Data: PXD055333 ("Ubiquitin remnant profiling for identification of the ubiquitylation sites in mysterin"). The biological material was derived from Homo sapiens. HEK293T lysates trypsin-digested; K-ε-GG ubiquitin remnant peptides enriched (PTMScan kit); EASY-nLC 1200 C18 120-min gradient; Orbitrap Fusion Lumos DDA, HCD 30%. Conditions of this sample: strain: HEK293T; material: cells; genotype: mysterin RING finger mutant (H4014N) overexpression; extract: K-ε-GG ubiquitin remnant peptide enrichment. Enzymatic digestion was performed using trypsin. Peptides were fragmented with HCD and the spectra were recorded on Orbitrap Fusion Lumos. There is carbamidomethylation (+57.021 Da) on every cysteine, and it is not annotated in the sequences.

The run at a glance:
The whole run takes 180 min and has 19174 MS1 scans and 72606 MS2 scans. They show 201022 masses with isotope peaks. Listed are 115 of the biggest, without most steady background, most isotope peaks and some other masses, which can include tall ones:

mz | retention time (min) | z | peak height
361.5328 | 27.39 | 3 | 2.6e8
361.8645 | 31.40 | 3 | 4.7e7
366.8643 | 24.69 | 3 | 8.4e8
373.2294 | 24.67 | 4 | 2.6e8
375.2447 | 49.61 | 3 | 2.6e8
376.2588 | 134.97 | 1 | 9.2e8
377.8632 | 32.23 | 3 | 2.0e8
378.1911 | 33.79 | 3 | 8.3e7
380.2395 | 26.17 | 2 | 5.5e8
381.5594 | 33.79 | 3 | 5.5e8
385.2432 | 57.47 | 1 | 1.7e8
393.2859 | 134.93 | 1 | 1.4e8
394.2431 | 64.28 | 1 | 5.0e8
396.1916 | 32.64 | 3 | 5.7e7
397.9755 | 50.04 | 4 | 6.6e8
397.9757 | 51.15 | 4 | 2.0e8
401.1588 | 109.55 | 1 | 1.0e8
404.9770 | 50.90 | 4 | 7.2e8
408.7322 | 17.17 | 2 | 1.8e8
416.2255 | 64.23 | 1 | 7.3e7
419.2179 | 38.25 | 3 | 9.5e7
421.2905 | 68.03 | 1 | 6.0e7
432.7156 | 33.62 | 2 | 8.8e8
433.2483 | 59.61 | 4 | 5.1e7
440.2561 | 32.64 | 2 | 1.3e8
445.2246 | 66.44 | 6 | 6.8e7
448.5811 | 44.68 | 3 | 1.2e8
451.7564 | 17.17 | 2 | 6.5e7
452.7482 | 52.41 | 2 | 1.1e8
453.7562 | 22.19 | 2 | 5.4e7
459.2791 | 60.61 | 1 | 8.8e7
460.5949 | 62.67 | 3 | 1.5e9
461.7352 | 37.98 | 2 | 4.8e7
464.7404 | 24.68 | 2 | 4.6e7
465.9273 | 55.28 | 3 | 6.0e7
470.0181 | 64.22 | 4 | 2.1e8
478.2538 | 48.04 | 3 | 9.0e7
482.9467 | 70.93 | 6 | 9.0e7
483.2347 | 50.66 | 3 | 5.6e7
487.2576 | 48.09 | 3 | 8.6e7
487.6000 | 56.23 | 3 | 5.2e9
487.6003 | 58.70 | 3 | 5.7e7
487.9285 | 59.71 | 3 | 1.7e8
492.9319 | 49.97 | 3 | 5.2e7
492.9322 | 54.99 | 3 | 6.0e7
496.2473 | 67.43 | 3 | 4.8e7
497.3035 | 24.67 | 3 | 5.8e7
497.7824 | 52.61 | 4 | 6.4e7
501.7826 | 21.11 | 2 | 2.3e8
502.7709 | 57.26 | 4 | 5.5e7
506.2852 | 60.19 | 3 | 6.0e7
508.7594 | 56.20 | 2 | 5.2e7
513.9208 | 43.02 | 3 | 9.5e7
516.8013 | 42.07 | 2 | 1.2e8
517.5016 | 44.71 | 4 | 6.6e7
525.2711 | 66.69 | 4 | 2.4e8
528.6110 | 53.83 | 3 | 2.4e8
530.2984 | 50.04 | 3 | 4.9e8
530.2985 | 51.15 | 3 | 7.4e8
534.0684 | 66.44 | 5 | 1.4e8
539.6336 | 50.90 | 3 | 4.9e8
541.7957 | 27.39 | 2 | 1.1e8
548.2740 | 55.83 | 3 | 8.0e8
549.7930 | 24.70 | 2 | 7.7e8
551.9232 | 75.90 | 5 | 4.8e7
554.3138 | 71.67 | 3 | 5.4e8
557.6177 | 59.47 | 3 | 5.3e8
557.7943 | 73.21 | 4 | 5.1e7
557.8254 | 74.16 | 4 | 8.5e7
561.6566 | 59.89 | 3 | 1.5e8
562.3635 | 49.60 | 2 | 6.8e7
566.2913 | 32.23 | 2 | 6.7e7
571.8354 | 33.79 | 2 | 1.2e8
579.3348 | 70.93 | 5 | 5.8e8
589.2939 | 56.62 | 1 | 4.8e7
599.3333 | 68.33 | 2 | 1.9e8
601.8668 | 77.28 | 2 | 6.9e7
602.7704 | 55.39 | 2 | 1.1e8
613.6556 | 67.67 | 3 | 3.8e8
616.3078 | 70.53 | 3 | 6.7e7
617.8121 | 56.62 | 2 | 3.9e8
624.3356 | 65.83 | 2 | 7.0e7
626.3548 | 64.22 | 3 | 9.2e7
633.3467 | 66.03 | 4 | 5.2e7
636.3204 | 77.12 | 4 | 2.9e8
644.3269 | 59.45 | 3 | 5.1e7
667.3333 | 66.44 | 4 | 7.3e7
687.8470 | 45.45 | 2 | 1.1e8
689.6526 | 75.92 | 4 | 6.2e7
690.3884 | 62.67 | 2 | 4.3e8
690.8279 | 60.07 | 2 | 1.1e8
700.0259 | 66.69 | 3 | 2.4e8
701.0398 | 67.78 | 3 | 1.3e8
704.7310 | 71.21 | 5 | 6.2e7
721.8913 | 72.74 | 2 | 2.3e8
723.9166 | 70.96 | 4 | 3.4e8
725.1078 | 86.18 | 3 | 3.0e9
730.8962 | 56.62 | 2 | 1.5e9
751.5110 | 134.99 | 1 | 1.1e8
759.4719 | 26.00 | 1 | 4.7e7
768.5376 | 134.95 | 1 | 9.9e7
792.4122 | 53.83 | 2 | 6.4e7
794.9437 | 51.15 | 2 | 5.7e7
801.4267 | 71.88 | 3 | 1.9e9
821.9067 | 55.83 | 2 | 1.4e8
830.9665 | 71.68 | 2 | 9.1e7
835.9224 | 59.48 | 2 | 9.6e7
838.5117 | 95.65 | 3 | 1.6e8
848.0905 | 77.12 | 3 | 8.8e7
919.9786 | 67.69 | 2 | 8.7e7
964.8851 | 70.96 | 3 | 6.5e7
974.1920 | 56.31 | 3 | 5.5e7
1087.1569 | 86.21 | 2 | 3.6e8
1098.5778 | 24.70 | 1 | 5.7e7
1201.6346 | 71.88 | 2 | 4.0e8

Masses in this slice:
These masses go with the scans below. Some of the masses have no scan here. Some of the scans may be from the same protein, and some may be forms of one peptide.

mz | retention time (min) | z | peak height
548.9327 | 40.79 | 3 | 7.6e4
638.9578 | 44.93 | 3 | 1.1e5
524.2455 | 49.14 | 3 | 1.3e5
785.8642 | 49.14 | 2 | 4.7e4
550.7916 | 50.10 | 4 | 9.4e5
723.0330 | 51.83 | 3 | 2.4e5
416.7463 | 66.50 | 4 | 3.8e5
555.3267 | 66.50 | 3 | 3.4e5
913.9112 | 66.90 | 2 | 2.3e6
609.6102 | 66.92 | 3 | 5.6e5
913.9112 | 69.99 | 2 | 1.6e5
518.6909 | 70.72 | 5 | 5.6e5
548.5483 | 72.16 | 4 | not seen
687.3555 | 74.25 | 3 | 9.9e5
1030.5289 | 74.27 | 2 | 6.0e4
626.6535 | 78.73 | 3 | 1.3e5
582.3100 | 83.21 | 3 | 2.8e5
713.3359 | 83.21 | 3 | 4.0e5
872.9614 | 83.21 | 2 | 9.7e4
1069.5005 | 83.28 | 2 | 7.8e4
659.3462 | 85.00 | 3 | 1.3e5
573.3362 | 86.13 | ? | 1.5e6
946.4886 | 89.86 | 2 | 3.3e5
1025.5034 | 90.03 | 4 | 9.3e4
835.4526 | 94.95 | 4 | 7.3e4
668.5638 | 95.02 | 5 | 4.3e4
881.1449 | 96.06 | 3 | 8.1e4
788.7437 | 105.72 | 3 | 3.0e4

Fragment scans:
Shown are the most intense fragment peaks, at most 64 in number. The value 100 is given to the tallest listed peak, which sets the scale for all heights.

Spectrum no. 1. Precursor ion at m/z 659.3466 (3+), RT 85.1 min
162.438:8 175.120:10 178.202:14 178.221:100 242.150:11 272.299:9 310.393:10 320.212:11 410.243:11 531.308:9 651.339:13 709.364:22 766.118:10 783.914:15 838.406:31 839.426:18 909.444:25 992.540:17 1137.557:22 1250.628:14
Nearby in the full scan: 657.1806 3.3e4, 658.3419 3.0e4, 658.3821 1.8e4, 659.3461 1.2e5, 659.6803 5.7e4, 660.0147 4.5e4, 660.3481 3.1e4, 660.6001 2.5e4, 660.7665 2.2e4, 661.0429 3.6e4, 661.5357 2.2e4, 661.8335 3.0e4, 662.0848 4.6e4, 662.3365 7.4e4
Rank 1: LQGWQLIDLAEEYK(gg)R
Certainty: confident
Peak annotations:
y(1): 175.120
b(2): 242.150
y(4): 709.364
y(5): 838.406
y(6): 909.444
y(8): 1137.557
y(9): 1250.628

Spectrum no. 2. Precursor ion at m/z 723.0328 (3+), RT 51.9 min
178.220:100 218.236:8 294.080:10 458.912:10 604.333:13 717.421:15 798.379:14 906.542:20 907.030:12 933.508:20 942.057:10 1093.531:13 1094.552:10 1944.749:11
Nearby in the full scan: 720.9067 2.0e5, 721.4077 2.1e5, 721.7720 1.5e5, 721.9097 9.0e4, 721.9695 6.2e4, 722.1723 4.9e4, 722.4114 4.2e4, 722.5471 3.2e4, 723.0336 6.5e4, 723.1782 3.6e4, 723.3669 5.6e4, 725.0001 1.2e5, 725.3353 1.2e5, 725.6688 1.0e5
Rank 1: LKTEK(gg)QMTCTDINTLTR
Certainty: tentative
Close rivals: LK(gg)TEKQMTCTDINTLTR - tentative
Localization is not certain.
Peak annotations, assuming the first:
y(5): 604.333
y(6): 717.421
y(8): 933.508
y(9): 1093.531

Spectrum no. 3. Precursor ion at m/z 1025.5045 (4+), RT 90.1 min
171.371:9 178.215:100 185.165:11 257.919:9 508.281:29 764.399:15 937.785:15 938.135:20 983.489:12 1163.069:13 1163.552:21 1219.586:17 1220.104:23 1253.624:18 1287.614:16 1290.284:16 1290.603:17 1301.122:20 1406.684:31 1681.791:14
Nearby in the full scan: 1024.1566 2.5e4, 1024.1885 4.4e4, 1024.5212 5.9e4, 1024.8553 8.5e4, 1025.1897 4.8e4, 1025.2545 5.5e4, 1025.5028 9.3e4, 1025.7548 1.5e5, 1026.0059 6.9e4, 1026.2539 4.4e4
Rank 1: VLQN(deam)GGDKLETMPLYLEDDIRPDIK(gg)DDIYDPTYK at M+1
Certainty: tentative
Peak annotations:
a(2): 185.165
y(4): 508.281
y(22)(3+): 937.785
y(15)(2+): 983.489
y(18)(2+): 1163.069
y(19)(2+): 1219.586
b(12): 1287.614
y(20)(2+): 1301.122

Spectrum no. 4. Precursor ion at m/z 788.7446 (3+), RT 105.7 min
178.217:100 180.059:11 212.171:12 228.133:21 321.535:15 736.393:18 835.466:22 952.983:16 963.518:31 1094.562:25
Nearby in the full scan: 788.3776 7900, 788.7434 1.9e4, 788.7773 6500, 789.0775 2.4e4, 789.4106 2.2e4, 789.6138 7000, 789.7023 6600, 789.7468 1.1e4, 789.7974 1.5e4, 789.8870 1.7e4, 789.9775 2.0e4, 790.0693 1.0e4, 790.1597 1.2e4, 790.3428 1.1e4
Rank 1: INLNCTQK(gg)ALMQVVDFLSR
Certainty: fairly confident
Peak annotations:
b(2): 228.133
y(6): 736.393
y(7): 835.466
y(8): 963.518
y(9): 1094.562

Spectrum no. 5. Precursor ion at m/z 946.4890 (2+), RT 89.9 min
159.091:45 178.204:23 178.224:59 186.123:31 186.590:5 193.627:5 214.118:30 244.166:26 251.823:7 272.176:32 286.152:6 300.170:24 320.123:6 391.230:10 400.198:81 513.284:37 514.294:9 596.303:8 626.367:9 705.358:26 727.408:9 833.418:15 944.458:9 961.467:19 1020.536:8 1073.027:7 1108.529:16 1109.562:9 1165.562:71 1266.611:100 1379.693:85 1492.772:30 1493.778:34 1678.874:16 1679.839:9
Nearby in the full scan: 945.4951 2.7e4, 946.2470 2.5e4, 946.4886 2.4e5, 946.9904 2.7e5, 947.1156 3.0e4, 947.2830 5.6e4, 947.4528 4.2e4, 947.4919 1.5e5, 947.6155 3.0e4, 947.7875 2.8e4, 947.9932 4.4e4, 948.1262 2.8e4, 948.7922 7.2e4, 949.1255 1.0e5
Rank 1: not identified

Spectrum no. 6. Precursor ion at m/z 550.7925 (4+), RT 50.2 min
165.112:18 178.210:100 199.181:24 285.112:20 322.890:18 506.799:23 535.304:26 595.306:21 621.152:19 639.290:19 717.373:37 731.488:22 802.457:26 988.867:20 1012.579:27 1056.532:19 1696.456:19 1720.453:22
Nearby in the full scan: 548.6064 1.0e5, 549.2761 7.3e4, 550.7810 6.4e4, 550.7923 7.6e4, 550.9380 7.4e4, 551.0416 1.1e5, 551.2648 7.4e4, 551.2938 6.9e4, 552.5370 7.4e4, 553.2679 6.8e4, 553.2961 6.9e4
Rank 1: KKDDETVDSLGPLEK(gg)GQVK
Certainty: tentative
Close rivals: KKDDETVDSLGPLEKGQVK(gg) - doubtful
Localization is not certain.
Peak annotations, assuming the first:
y(8)(2+): 506.799
y(9)(2+): 535.304
y(6): 802.457
y(8): 1012.579

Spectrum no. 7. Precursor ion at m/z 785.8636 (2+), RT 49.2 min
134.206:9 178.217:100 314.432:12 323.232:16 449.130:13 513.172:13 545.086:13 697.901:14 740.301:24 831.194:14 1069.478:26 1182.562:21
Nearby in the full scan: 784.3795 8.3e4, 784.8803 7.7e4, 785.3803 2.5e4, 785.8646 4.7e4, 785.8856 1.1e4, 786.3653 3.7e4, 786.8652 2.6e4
Rank 1: TASELSK(gg)SMESMR
Certainty: fairly confident
Peak annotations:
y(6): 740.301
y(8): 1069.478
y(9): 1182.562

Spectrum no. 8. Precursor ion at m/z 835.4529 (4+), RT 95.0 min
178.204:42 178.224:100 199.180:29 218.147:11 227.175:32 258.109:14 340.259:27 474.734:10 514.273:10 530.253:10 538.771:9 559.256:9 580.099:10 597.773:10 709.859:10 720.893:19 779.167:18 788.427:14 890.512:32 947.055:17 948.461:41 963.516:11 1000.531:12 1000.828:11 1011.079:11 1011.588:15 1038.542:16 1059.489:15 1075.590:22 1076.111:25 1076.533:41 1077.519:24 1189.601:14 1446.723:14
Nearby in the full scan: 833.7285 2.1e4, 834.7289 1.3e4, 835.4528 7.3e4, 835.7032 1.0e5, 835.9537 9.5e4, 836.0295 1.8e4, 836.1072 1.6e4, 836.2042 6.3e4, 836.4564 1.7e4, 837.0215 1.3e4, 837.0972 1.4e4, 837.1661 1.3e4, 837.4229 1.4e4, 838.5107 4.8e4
Rank 1: LLLLLQDKDKEVEELLQEIQCEK(gg)AQAK
Certainty: fairly confident
Peak annotations:
a(2): 199.180
y(2): 218.147
b(2): 227.175
internal QE: 258.109
b(3): 340.259
y(7)(2+): 474.734
y(8)-NH3(2+): 530.253
y(8)(2+): 538.771
y(6): 788.427
b(15)(2+): 890.512
b(16)(2+): 947.055
y(7): 948.461
y(24)(3+): 1000.531
b(17)(2+): 1011.079
b(17)(2+) isotope: 1011.588
y(8)-NH3: 1059.489
b(18)(2+): 1075.590
y(8): 1076.533
y(9): 1189.601
y(11): 1446.723

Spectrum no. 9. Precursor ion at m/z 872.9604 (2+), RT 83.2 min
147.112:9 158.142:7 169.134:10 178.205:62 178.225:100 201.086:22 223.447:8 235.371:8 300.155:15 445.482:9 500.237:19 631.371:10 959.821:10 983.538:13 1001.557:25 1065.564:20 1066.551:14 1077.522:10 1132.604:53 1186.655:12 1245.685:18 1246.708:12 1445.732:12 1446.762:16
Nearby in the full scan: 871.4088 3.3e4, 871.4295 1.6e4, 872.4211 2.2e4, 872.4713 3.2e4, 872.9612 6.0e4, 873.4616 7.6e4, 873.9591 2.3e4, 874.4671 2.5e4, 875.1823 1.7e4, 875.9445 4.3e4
Rank 1: AEVEAIMEQLK(gg)ELK
Certainty: confident
Peak annotations:
y(1): 147.112
b(2): 201.086
b(3): 300.155
b(5): 500.237
y(4): 631.371
y(7)-H2O: 983.538
y(7): 1001.557
y(8): 1132.604
y(9): 1245.685

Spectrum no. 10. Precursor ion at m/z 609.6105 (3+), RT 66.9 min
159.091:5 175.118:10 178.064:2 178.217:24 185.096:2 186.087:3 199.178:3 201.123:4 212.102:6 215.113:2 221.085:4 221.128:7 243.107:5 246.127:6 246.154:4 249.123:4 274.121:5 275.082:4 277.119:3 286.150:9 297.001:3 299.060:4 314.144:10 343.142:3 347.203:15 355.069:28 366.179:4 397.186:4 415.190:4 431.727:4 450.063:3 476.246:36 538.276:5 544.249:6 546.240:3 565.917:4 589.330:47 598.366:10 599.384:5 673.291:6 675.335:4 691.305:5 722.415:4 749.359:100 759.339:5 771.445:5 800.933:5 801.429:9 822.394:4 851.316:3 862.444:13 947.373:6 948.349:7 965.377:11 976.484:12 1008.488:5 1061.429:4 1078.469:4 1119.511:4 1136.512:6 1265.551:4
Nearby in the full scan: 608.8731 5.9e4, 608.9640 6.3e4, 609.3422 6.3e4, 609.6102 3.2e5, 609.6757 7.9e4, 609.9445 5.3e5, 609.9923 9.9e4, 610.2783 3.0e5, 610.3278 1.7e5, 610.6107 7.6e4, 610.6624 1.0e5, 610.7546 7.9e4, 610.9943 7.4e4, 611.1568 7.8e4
Rank 1: GGAGATFECNICLETAR
Certainty: confident
Peak annotations:
y(1): 175.118
b(3): 186.087
a(4): 215.113
internal TF-CO: 221.128
b(4): 243.107
internal IC-CO: 246.127
y(2): 246.154
internal TF: 249.123
internal IC: 274.121
internal CN: 275.082
internal FE: 277.119
a(5): 286.150
b(5): 314.144
y(3): 347.203
y(6)-H2O(2+): 366.179
b(6)-H2O: 397.186
b(6): 415.190
y(7)(2+): 431.727
y(4): 476.246
b(7)-H2O: 544.249
y(5): 589.330
b(8)-H2O: 673.291
b(8): 691.305
y(6): 749.359
y(7): 862.444
b(10)-H2O: 947.373
b(10)-NH3: 948.349
b(10): 965.377
y(8): 976.484
b(11)-NH3: 1061.429
b(11): 1078.469
y(9): 1136.512
y(10): 1265.551

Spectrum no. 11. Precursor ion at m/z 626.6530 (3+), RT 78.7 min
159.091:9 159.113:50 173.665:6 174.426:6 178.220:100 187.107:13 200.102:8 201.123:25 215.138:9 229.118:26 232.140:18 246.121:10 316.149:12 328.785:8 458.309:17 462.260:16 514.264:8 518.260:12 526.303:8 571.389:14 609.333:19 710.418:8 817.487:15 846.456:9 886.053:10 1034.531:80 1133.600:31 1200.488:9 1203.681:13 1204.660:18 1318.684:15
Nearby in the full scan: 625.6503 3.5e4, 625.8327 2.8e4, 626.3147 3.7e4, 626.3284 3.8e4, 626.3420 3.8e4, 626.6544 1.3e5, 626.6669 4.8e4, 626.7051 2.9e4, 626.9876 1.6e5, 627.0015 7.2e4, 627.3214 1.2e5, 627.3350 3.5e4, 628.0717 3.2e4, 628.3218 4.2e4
Rank 1: IDSLMNAVGCLK(gg)SEVK
Certainty: fairly confident
Peak annotations:
a(2): 201.123
b(2): 229.118
b(3): 316.149
y(4): 462.260
y(6): 817.487
y(8): 1034.531
y(9): 1133.600
y(11): 1318.684

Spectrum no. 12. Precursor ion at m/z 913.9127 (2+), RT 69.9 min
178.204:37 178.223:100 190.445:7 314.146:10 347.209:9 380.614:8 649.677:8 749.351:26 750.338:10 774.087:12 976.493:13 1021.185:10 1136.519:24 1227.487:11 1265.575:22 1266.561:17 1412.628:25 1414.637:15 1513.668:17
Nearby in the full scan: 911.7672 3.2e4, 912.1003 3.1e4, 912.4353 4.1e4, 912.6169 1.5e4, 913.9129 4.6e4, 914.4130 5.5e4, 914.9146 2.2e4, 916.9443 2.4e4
Same neutral mass as scan 10, at another charge, but 3 min later. The peaks in common include that scan's b(5), y(3), y(6), y(8), y(9) and y(10).
Rank 1: GGAGATFECNICLETAR
Certainty: fairly confident
Peak annotations:
b(5): 314.146
y(3): 347.209
y(6): 749.351
y(8): 976.493
y(9): 1136.519
y(10): 1265.575
y(11): 1412.628
y(12): 1513.668

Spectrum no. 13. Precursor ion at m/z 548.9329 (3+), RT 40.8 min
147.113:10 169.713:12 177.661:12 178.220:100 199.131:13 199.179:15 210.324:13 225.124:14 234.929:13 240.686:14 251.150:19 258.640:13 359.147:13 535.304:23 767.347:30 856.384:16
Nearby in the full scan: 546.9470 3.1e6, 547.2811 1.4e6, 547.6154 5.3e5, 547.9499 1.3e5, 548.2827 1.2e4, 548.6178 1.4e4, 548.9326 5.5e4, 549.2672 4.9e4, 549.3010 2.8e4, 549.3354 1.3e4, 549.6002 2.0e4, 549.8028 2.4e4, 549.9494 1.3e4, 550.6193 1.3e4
Rank 1: HLQQEK(gg)ECLMSK
Certainty: fairly confident
Peak annotations:
y(1): 147.113
b(2): 251.150
y(6): 767.347

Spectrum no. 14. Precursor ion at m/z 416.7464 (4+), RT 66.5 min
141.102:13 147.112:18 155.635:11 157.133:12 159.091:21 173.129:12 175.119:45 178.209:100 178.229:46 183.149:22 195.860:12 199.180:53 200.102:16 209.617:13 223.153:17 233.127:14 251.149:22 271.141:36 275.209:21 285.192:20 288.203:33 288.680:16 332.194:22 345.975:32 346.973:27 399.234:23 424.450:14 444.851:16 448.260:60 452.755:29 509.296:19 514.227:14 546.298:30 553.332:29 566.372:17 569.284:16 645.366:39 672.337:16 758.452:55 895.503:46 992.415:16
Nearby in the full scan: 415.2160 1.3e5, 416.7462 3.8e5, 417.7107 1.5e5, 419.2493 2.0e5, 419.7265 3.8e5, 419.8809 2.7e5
Rank 1: AGAIFVPIHLVK(gg)ER
Certainty: confident
Peak annotations:
y(1): 175.119
b(3): 200.102
internal AIF: 332.194
y(6)(2+): 448.260
y(3): 546.298
y(8)(2+): 553.332
y(4): 645.366
y(5): 758.452
y(6): 895.503

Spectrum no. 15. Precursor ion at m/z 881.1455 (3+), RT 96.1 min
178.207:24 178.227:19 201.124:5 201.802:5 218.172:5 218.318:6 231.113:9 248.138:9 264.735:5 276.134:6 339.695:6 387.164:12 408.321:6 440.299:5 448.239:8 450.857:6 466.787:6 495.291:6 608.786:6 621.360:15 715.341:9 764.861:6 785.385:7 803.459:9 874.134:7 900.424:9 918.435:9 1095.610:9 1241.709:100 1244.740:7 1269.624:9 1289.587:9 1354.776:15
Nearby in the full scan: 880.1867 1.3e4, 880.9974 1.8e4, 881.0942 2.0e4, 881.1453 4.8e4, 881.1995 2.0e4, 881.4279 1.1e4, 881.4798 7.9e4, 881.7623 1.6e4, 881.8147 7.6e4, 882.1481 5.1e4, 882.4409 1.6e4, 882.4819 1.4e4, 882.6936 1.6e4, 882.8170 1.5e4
Rank 1: QFQSQLADLQQLPDILK(gg)ITEAK
Certainty: fairly confident
Peak annotations:
y(2)-NH3: 201.124
a(2): 248.138
b(2): 276.134
b(3)-NH3: 387.164
y(4): 448.239
y(10)(2+): 621.360
b(6)-NH3: 715.341
b(7)-H2O: 785.385
y(6): 803.459
b(8)-H2O: 900.424
b(8): 918.435
y(10): 1241.709
b(11)-H2O: 1269.624
y(11): 1354.776

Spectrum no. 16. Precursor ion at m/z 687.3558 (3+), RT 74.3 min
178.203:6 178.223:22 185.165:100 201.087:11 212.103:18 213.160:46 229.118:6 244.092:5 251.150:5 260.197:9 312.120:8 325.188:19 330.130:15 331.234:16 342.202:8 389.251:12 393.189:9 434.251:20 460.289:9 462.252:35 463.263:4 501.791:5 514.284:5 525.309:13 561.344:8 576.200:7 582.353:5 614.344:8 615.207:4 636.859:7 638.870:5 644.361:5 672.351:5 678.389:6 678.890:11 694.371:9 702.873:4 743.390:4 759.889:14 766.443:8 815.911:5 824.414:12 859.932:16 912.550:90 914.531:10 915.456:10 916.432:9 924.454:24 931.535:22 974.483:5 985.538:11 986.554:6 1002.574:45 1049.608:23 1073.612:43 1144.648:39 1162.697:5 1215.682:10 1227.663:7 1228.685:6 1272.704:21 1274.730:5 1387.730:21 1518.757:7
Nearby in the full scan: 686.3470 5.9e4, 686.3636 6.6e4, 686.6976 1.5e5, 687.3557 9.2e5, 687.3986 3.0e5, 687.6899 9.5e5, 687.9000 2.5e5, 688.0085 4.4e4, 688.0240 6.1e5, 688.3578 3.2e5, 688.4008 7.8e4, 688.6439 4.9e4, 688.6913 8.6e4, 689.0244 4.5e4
Rank 1: LVEAEMDGAAAAK(gg)QVMALK
Certainty: confident
Peak annotations:
a(2): 185.165
internal EA: 201.087
b(2): 213.160
internal VE: 229.118
internal DGA: 244.092
y(2): 260.197
internal EAE-H2O: 312.120
internal EAE: 330.130
y(3): 331.234
b(3): 342.202
y(8)(2+): 501.791
y(5): 561.344
y(12)(2+): 636.859
y(13)(2+): 694.371
y(14)(2+): 759.889
y(15)(2+): 824.414
y(16)(2+): 859.932
y(17)-H2O(2+): 915.456
y(17)(2+): 924.454
y(7): 931.535
y(8)-NH3: 985.538
y(8): 1002.574
y(9): 1073.612
y(10): 1144.648
y(11): 1215.682
y(12): 1272.704
y(13): 1387.730

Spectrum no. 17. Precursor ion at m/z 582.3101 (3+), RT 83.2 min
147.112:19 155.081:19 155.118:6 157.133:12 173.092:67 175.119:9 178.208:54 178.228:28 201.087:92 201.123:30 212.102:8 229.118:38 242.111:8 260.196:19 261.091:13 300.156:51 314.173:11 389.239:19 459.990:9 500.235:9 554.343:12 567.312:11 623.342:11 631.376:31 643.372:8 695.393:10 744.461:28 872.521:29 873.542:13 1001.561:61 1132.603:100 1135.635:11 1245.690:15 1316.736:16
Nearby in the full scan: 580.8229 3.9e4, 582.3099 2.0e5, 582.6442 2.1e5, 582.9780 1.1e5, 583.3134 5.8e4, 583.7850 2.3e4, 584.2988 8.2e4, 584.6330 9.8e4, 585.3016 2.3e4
The same neutral mass as scan 9, in a different charge state and at about the same time. The peaks in common include that scan's b(2), b(3), b(5), y(1), y(4), y(7), y(8) and y(9).
Rank 1: AEVEAIMEQLK(gg)ELK
Certainty: confident
Peak annotations:
y(1): 147.112
a(2): 173.092
b(2): 201.087
internal EV-CO: 201.123
internal EV: 229.118
y(2): 260.196
internal ME: 261.091
b(3): 300.156
internal EAI: 314.173
y(3): 389.239
b(5): 500.235
y(9)(2+): 623.342
y(4): 631.376
y(5): 744.461
y(6): 872.521
y(7): 1001.561
y(8): 1132.603
y(9): 1245.690
y(10): 1316.736

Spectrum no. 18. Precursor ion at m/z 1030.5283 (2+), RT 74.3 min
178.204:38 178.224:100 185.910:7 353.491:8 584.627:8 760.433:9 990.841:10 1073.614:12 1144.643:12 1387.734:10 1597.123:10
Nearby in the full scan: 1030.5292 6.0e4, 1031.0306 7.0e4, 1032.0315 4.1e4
The same neutral mass as scan 16, in a different charge state and at about the same time. The peaks in common include that scan's y(9), y(10) and y(13).
Rank 1: LVEAEMDGAAAAK(gg)QVMALK
Certainty: tentative
Peak annotations:
y(9): 1073.614
y(10): 1144.643
y(13): 1387.734

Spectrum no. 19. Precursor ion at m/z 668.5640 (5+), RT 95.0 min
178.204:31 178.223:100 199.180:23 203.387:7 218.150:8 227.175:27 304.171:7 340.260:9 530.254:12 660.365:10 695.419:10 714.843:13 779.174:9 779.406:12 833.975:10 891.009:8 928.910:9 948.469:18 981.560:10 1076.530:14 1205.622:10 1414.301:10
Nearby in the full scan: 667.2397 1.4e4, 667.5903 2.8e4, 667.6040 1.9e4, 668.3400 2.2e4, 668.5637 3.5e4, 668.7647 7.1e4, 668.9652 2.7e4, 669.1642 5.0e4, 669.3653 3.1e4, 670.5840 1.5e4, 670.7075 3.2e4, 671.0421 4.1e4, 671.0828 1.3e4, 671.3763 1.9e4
The same neutral mass as scan 8, in a different charge state and at about the same time. Recurring here: that scan's b(2), b(3), y(2), y(7) and y(8).
Rank 1: LLLLLQDKDKEVEELLQEIQCEK(gg)AQAK
Certainty: tentative
Peak annotations:
a(2): 199.180
y(2): 218.150
b(2): 227.175
b(3): 340.260
y(8)-NH3(2+): 530.254
y(11)-H2O(2+): 714.843
b(14)(2+): 833.975
y(7): 948.469
y(8): 1076.530

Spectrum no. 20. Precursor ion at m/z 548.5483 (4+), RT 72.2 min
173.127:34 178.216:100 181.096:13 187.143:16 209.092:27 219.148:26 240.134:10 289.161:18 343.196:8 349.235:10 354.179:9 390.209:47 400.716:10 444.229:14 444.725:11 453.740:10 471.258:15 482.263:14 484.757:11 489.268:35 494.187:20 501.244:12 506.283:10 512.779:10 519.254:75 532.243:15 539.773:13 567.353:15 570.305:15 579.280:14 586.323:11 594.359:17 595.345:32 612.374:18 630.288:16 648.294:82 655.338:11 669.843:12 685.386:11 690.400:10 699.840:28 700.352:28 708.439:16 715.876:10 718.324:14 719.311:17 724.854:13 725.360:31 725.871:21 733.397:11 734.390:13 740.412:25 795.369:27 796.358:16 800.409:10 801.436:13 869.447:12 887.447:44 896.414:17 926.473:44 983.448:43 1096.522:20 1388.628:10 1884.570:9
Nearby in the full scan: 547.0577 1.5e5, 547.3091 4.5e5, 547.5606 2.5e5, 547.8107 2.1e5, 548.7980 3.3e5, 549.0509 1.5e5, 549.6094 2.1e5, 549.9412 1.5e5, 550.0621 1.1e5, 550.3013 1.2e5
Rank 1: QKELLLQK(gg)LSTFEETNR
Certainty: confident
Peak annotations:
b(2)-NH3: 240.134
y(2): 289.161
y(3): 390.209
b(4)-NH3: 482.263
y(4)-H2O: 501.244
y(4): 519.254
b(5)-H2O: 594.359
b(5)-NH3: 595.345
b(5): 612.374
y(5)-H2O: 630.288
y(5): 648.294
y(10)(2+): 669.843
b(11)-NH3(2+): 690.400
b(6)-NH3: 708.439
y(11)-H2O(2+): 724.854
y(11)-NH3(2+): 725.360
y(6): 795.369
y(7): 896.414
y(8): 983.448
y(9): 1096.522

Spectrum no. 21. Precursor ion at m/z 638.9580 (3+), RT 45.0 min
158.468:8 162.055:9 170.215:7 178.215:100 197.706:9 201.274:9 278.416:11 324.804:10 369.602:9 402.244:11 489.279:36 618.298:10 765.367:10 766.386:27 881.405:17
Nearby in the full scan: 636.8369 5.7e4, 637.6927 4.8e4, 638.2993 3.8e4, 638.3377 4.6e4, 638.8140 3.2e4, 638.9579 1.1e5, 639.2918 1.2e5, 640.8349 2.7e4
Rank 1: AAGK(gg)GYENEDNYSNIR
Certainty: fairly confident
Peak annotations:
y(3): 402.244
y(4): 489.279
y(6): 766.386
y(7): 881.405

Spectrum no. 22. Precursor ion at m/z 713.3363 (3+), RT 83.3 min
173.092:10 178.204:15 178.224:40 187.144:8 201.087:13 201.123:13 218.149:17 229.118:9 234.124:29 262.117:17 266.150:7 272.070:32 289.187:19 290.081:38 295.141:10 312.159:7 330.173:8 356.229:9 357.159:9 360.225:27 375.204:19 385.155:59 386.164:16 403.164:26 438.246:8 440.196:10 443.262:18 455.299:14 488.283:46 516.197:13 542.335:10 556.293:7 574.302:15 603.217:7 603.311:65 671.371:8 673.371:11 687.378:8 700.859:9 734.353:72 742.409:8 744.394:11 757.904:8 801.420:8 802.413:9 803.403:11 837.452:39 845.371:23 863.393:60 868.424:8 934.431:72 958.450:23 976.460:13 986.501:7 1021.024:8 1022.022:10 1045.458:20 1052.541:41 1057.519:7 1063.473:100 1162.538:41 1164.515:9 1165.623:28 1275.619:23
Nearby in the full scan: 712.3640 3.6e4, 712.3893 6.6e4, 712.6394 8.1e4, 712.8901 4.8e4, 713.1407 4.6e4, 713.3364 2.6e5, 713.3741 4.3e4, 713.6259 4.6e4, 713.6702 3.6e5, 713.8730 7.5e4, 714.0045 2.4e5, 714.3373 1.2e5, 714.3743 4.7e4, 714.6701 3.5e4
Rank 1: ECLMSK(gg)LVEAEMDGAAAAK
Certainty: confident
Peak annotations:
internal EA-CO: 173.092
internal EA: 201.087
y(2)-NH3: 201.123
y(2): 218.149
internal VE: 229.118
b(2)-H2O: 272.070
y(3): 289.187
b(2): 290.081
internal K(gg)L: 356.229
y(4): 360.225
b(3)-H2O: 385.155
b(3): 403.164
internal SK(gg)L: 443.262
internal K(gg)LV: 455.299
y(6): 488.283
b(4)-H2O: 516.197
internal LMSK(gg): 574.302
y(7): 603.311
y(8): 734.353
b(6)-H2O: 845.371
y(9): 863.393
y(16)(2+): 868.424
y(10): 934.431
b(7)-H2O: 958.450
b(7): 976.460
y(11)-H2O: 1045.458
b(8)-H2O: 1057.519
y(11): 1063.473
y(12): 1162.538
b(10): 1275.619

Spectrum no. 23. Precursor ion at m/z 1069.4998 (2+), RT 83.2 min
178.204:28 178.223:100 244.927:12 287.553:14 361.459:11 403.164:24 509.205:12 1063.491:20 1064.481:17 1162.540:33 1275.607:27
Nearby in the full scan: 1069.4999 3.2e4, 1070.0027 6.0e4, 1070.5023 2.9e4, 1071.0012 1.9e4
The same neutral mass as scan 22, at another charge and at about the same time. Shared peaks include that scan's b(3), b(10), y(11) and y(12).
Rank 1: ECLMSK(gg)LVEAEMDGAAAAK
Certainty: tentative
Peak annotations:
b(3): 403.164
y(11): 1063.491
y(12): 1162.540
b(10): 1275.607

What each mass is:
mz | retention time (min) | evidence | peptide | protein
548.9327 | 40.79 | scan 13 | HLQQEK(gg)ECLMSK | ODF2
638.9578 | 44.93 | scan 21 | AAGK(gg)GYENEDNYSNIR | MTMR6
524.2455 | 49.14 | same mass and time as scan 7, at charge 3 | TASELSK(gg)SMESMR | ODF2
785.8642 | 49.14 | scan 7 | TASELSK(gg)SMESMR | ODF2
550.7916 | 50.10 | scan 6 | KKDDETVDSLGPLEK(gg)GQVK (only a guess) | CDC23, if the peptide is right
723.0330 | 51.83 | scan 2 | LKTEK(gg)QMTCTDINTLTR (site uncertain) | ODF2
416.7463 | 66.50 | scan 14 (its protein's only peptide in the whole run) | AGAIFVPIHLVK(gg)ER | C15orf39 (rests on one peptide)
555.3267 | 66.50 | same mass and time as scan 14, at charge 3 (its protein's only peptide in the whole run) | AGAIFVPIHLVK(gg)ER | C15orf39 (rests on one peptide)
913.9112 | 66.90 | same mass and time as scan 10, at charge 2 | GGAGATFECNICLETAR | RNF5
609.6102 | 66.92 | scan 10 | GGAGATFECNICLETAR | RNF5
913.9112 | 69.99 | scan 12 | GGAGATFECNICLETAR | RNF5
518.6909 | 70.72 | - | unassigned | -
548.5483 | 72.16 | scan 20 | QKELLLQK(gg)LSTFEETNR | ODF2
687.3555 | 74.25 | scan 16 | LVEAEMDGAAAAK(gg)QVMALK | ODF2
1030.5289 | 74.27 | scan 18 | LVEAEMDGAAAAK(gg)QVMALK (uncertain) | ODF2, if the peptide is right
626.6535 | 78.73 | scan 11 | IDSLMNAVGCLK(gg)SEVK | ODF2
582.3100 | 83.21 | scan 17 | AEVEAIMEQLK(gg)ELK | ODF2
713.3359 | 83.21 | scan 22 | ECLMSK(gg)LVEAEMDGAAAAK | ODF2
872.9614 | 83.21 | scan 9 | AEVEAIMEQLK(gg)ELK | ODF2
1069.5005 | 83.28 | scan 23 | ECLMSK(gg)LVEAEMDGAAAAK (uncertain) | ODF2, if the peptide is right
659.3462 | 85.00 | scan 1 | LQGWQLIDLAEEYK(gg)R | MTMR6
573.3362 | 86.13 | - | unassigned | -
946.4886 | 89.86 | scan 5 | unassigned | -
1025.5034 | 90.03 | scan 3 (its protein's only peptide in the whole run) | VLQN(deam)GGDKLETMPLYLEDDIRPDIK(gg)DDIYDPTYK at M+1 (uncertain) | SCD, if the peptide is right (rests on one peptide)
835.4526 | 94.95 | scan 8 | LLLLLQDKDKEVEELLQEIQCEK(gg)AQAK | ODF2
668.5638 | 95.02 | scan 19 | LLLLLQDKDKEVEELLQEIQCEK(gg)AQAK (uncertain) | ODF2, if the peptide is right
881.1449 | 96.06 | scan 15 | QFQSQLADLQQLPDILK(gg)ITEAK | ODF2
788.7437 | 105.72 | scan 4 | INLNCTQK(gg)ALMQVVDFLSR | NIF3L1 (or a close relative)

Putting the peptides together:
- Scans 1 and 21: 2 peptides of Phosphatidylinositol-3,5-bisphosphate 3-phosphatase MTMR6 (MTMR6, Q9Y217). These scans cover residues 122-136 and 250-265 of its 621 residues.
- Scans 2, 7, 8, 9, 11, 13, 15, 16, 17, 20 and 22: 10 peptides of Outer dense fiber protein 2 (ODF2, Q5BJF6). These scans cover residues 127-142, 199-229, 235-268, 307-346, 379-392 and 588-609 of its 829 residues. Scans 18, 19 and 23 may belong here too.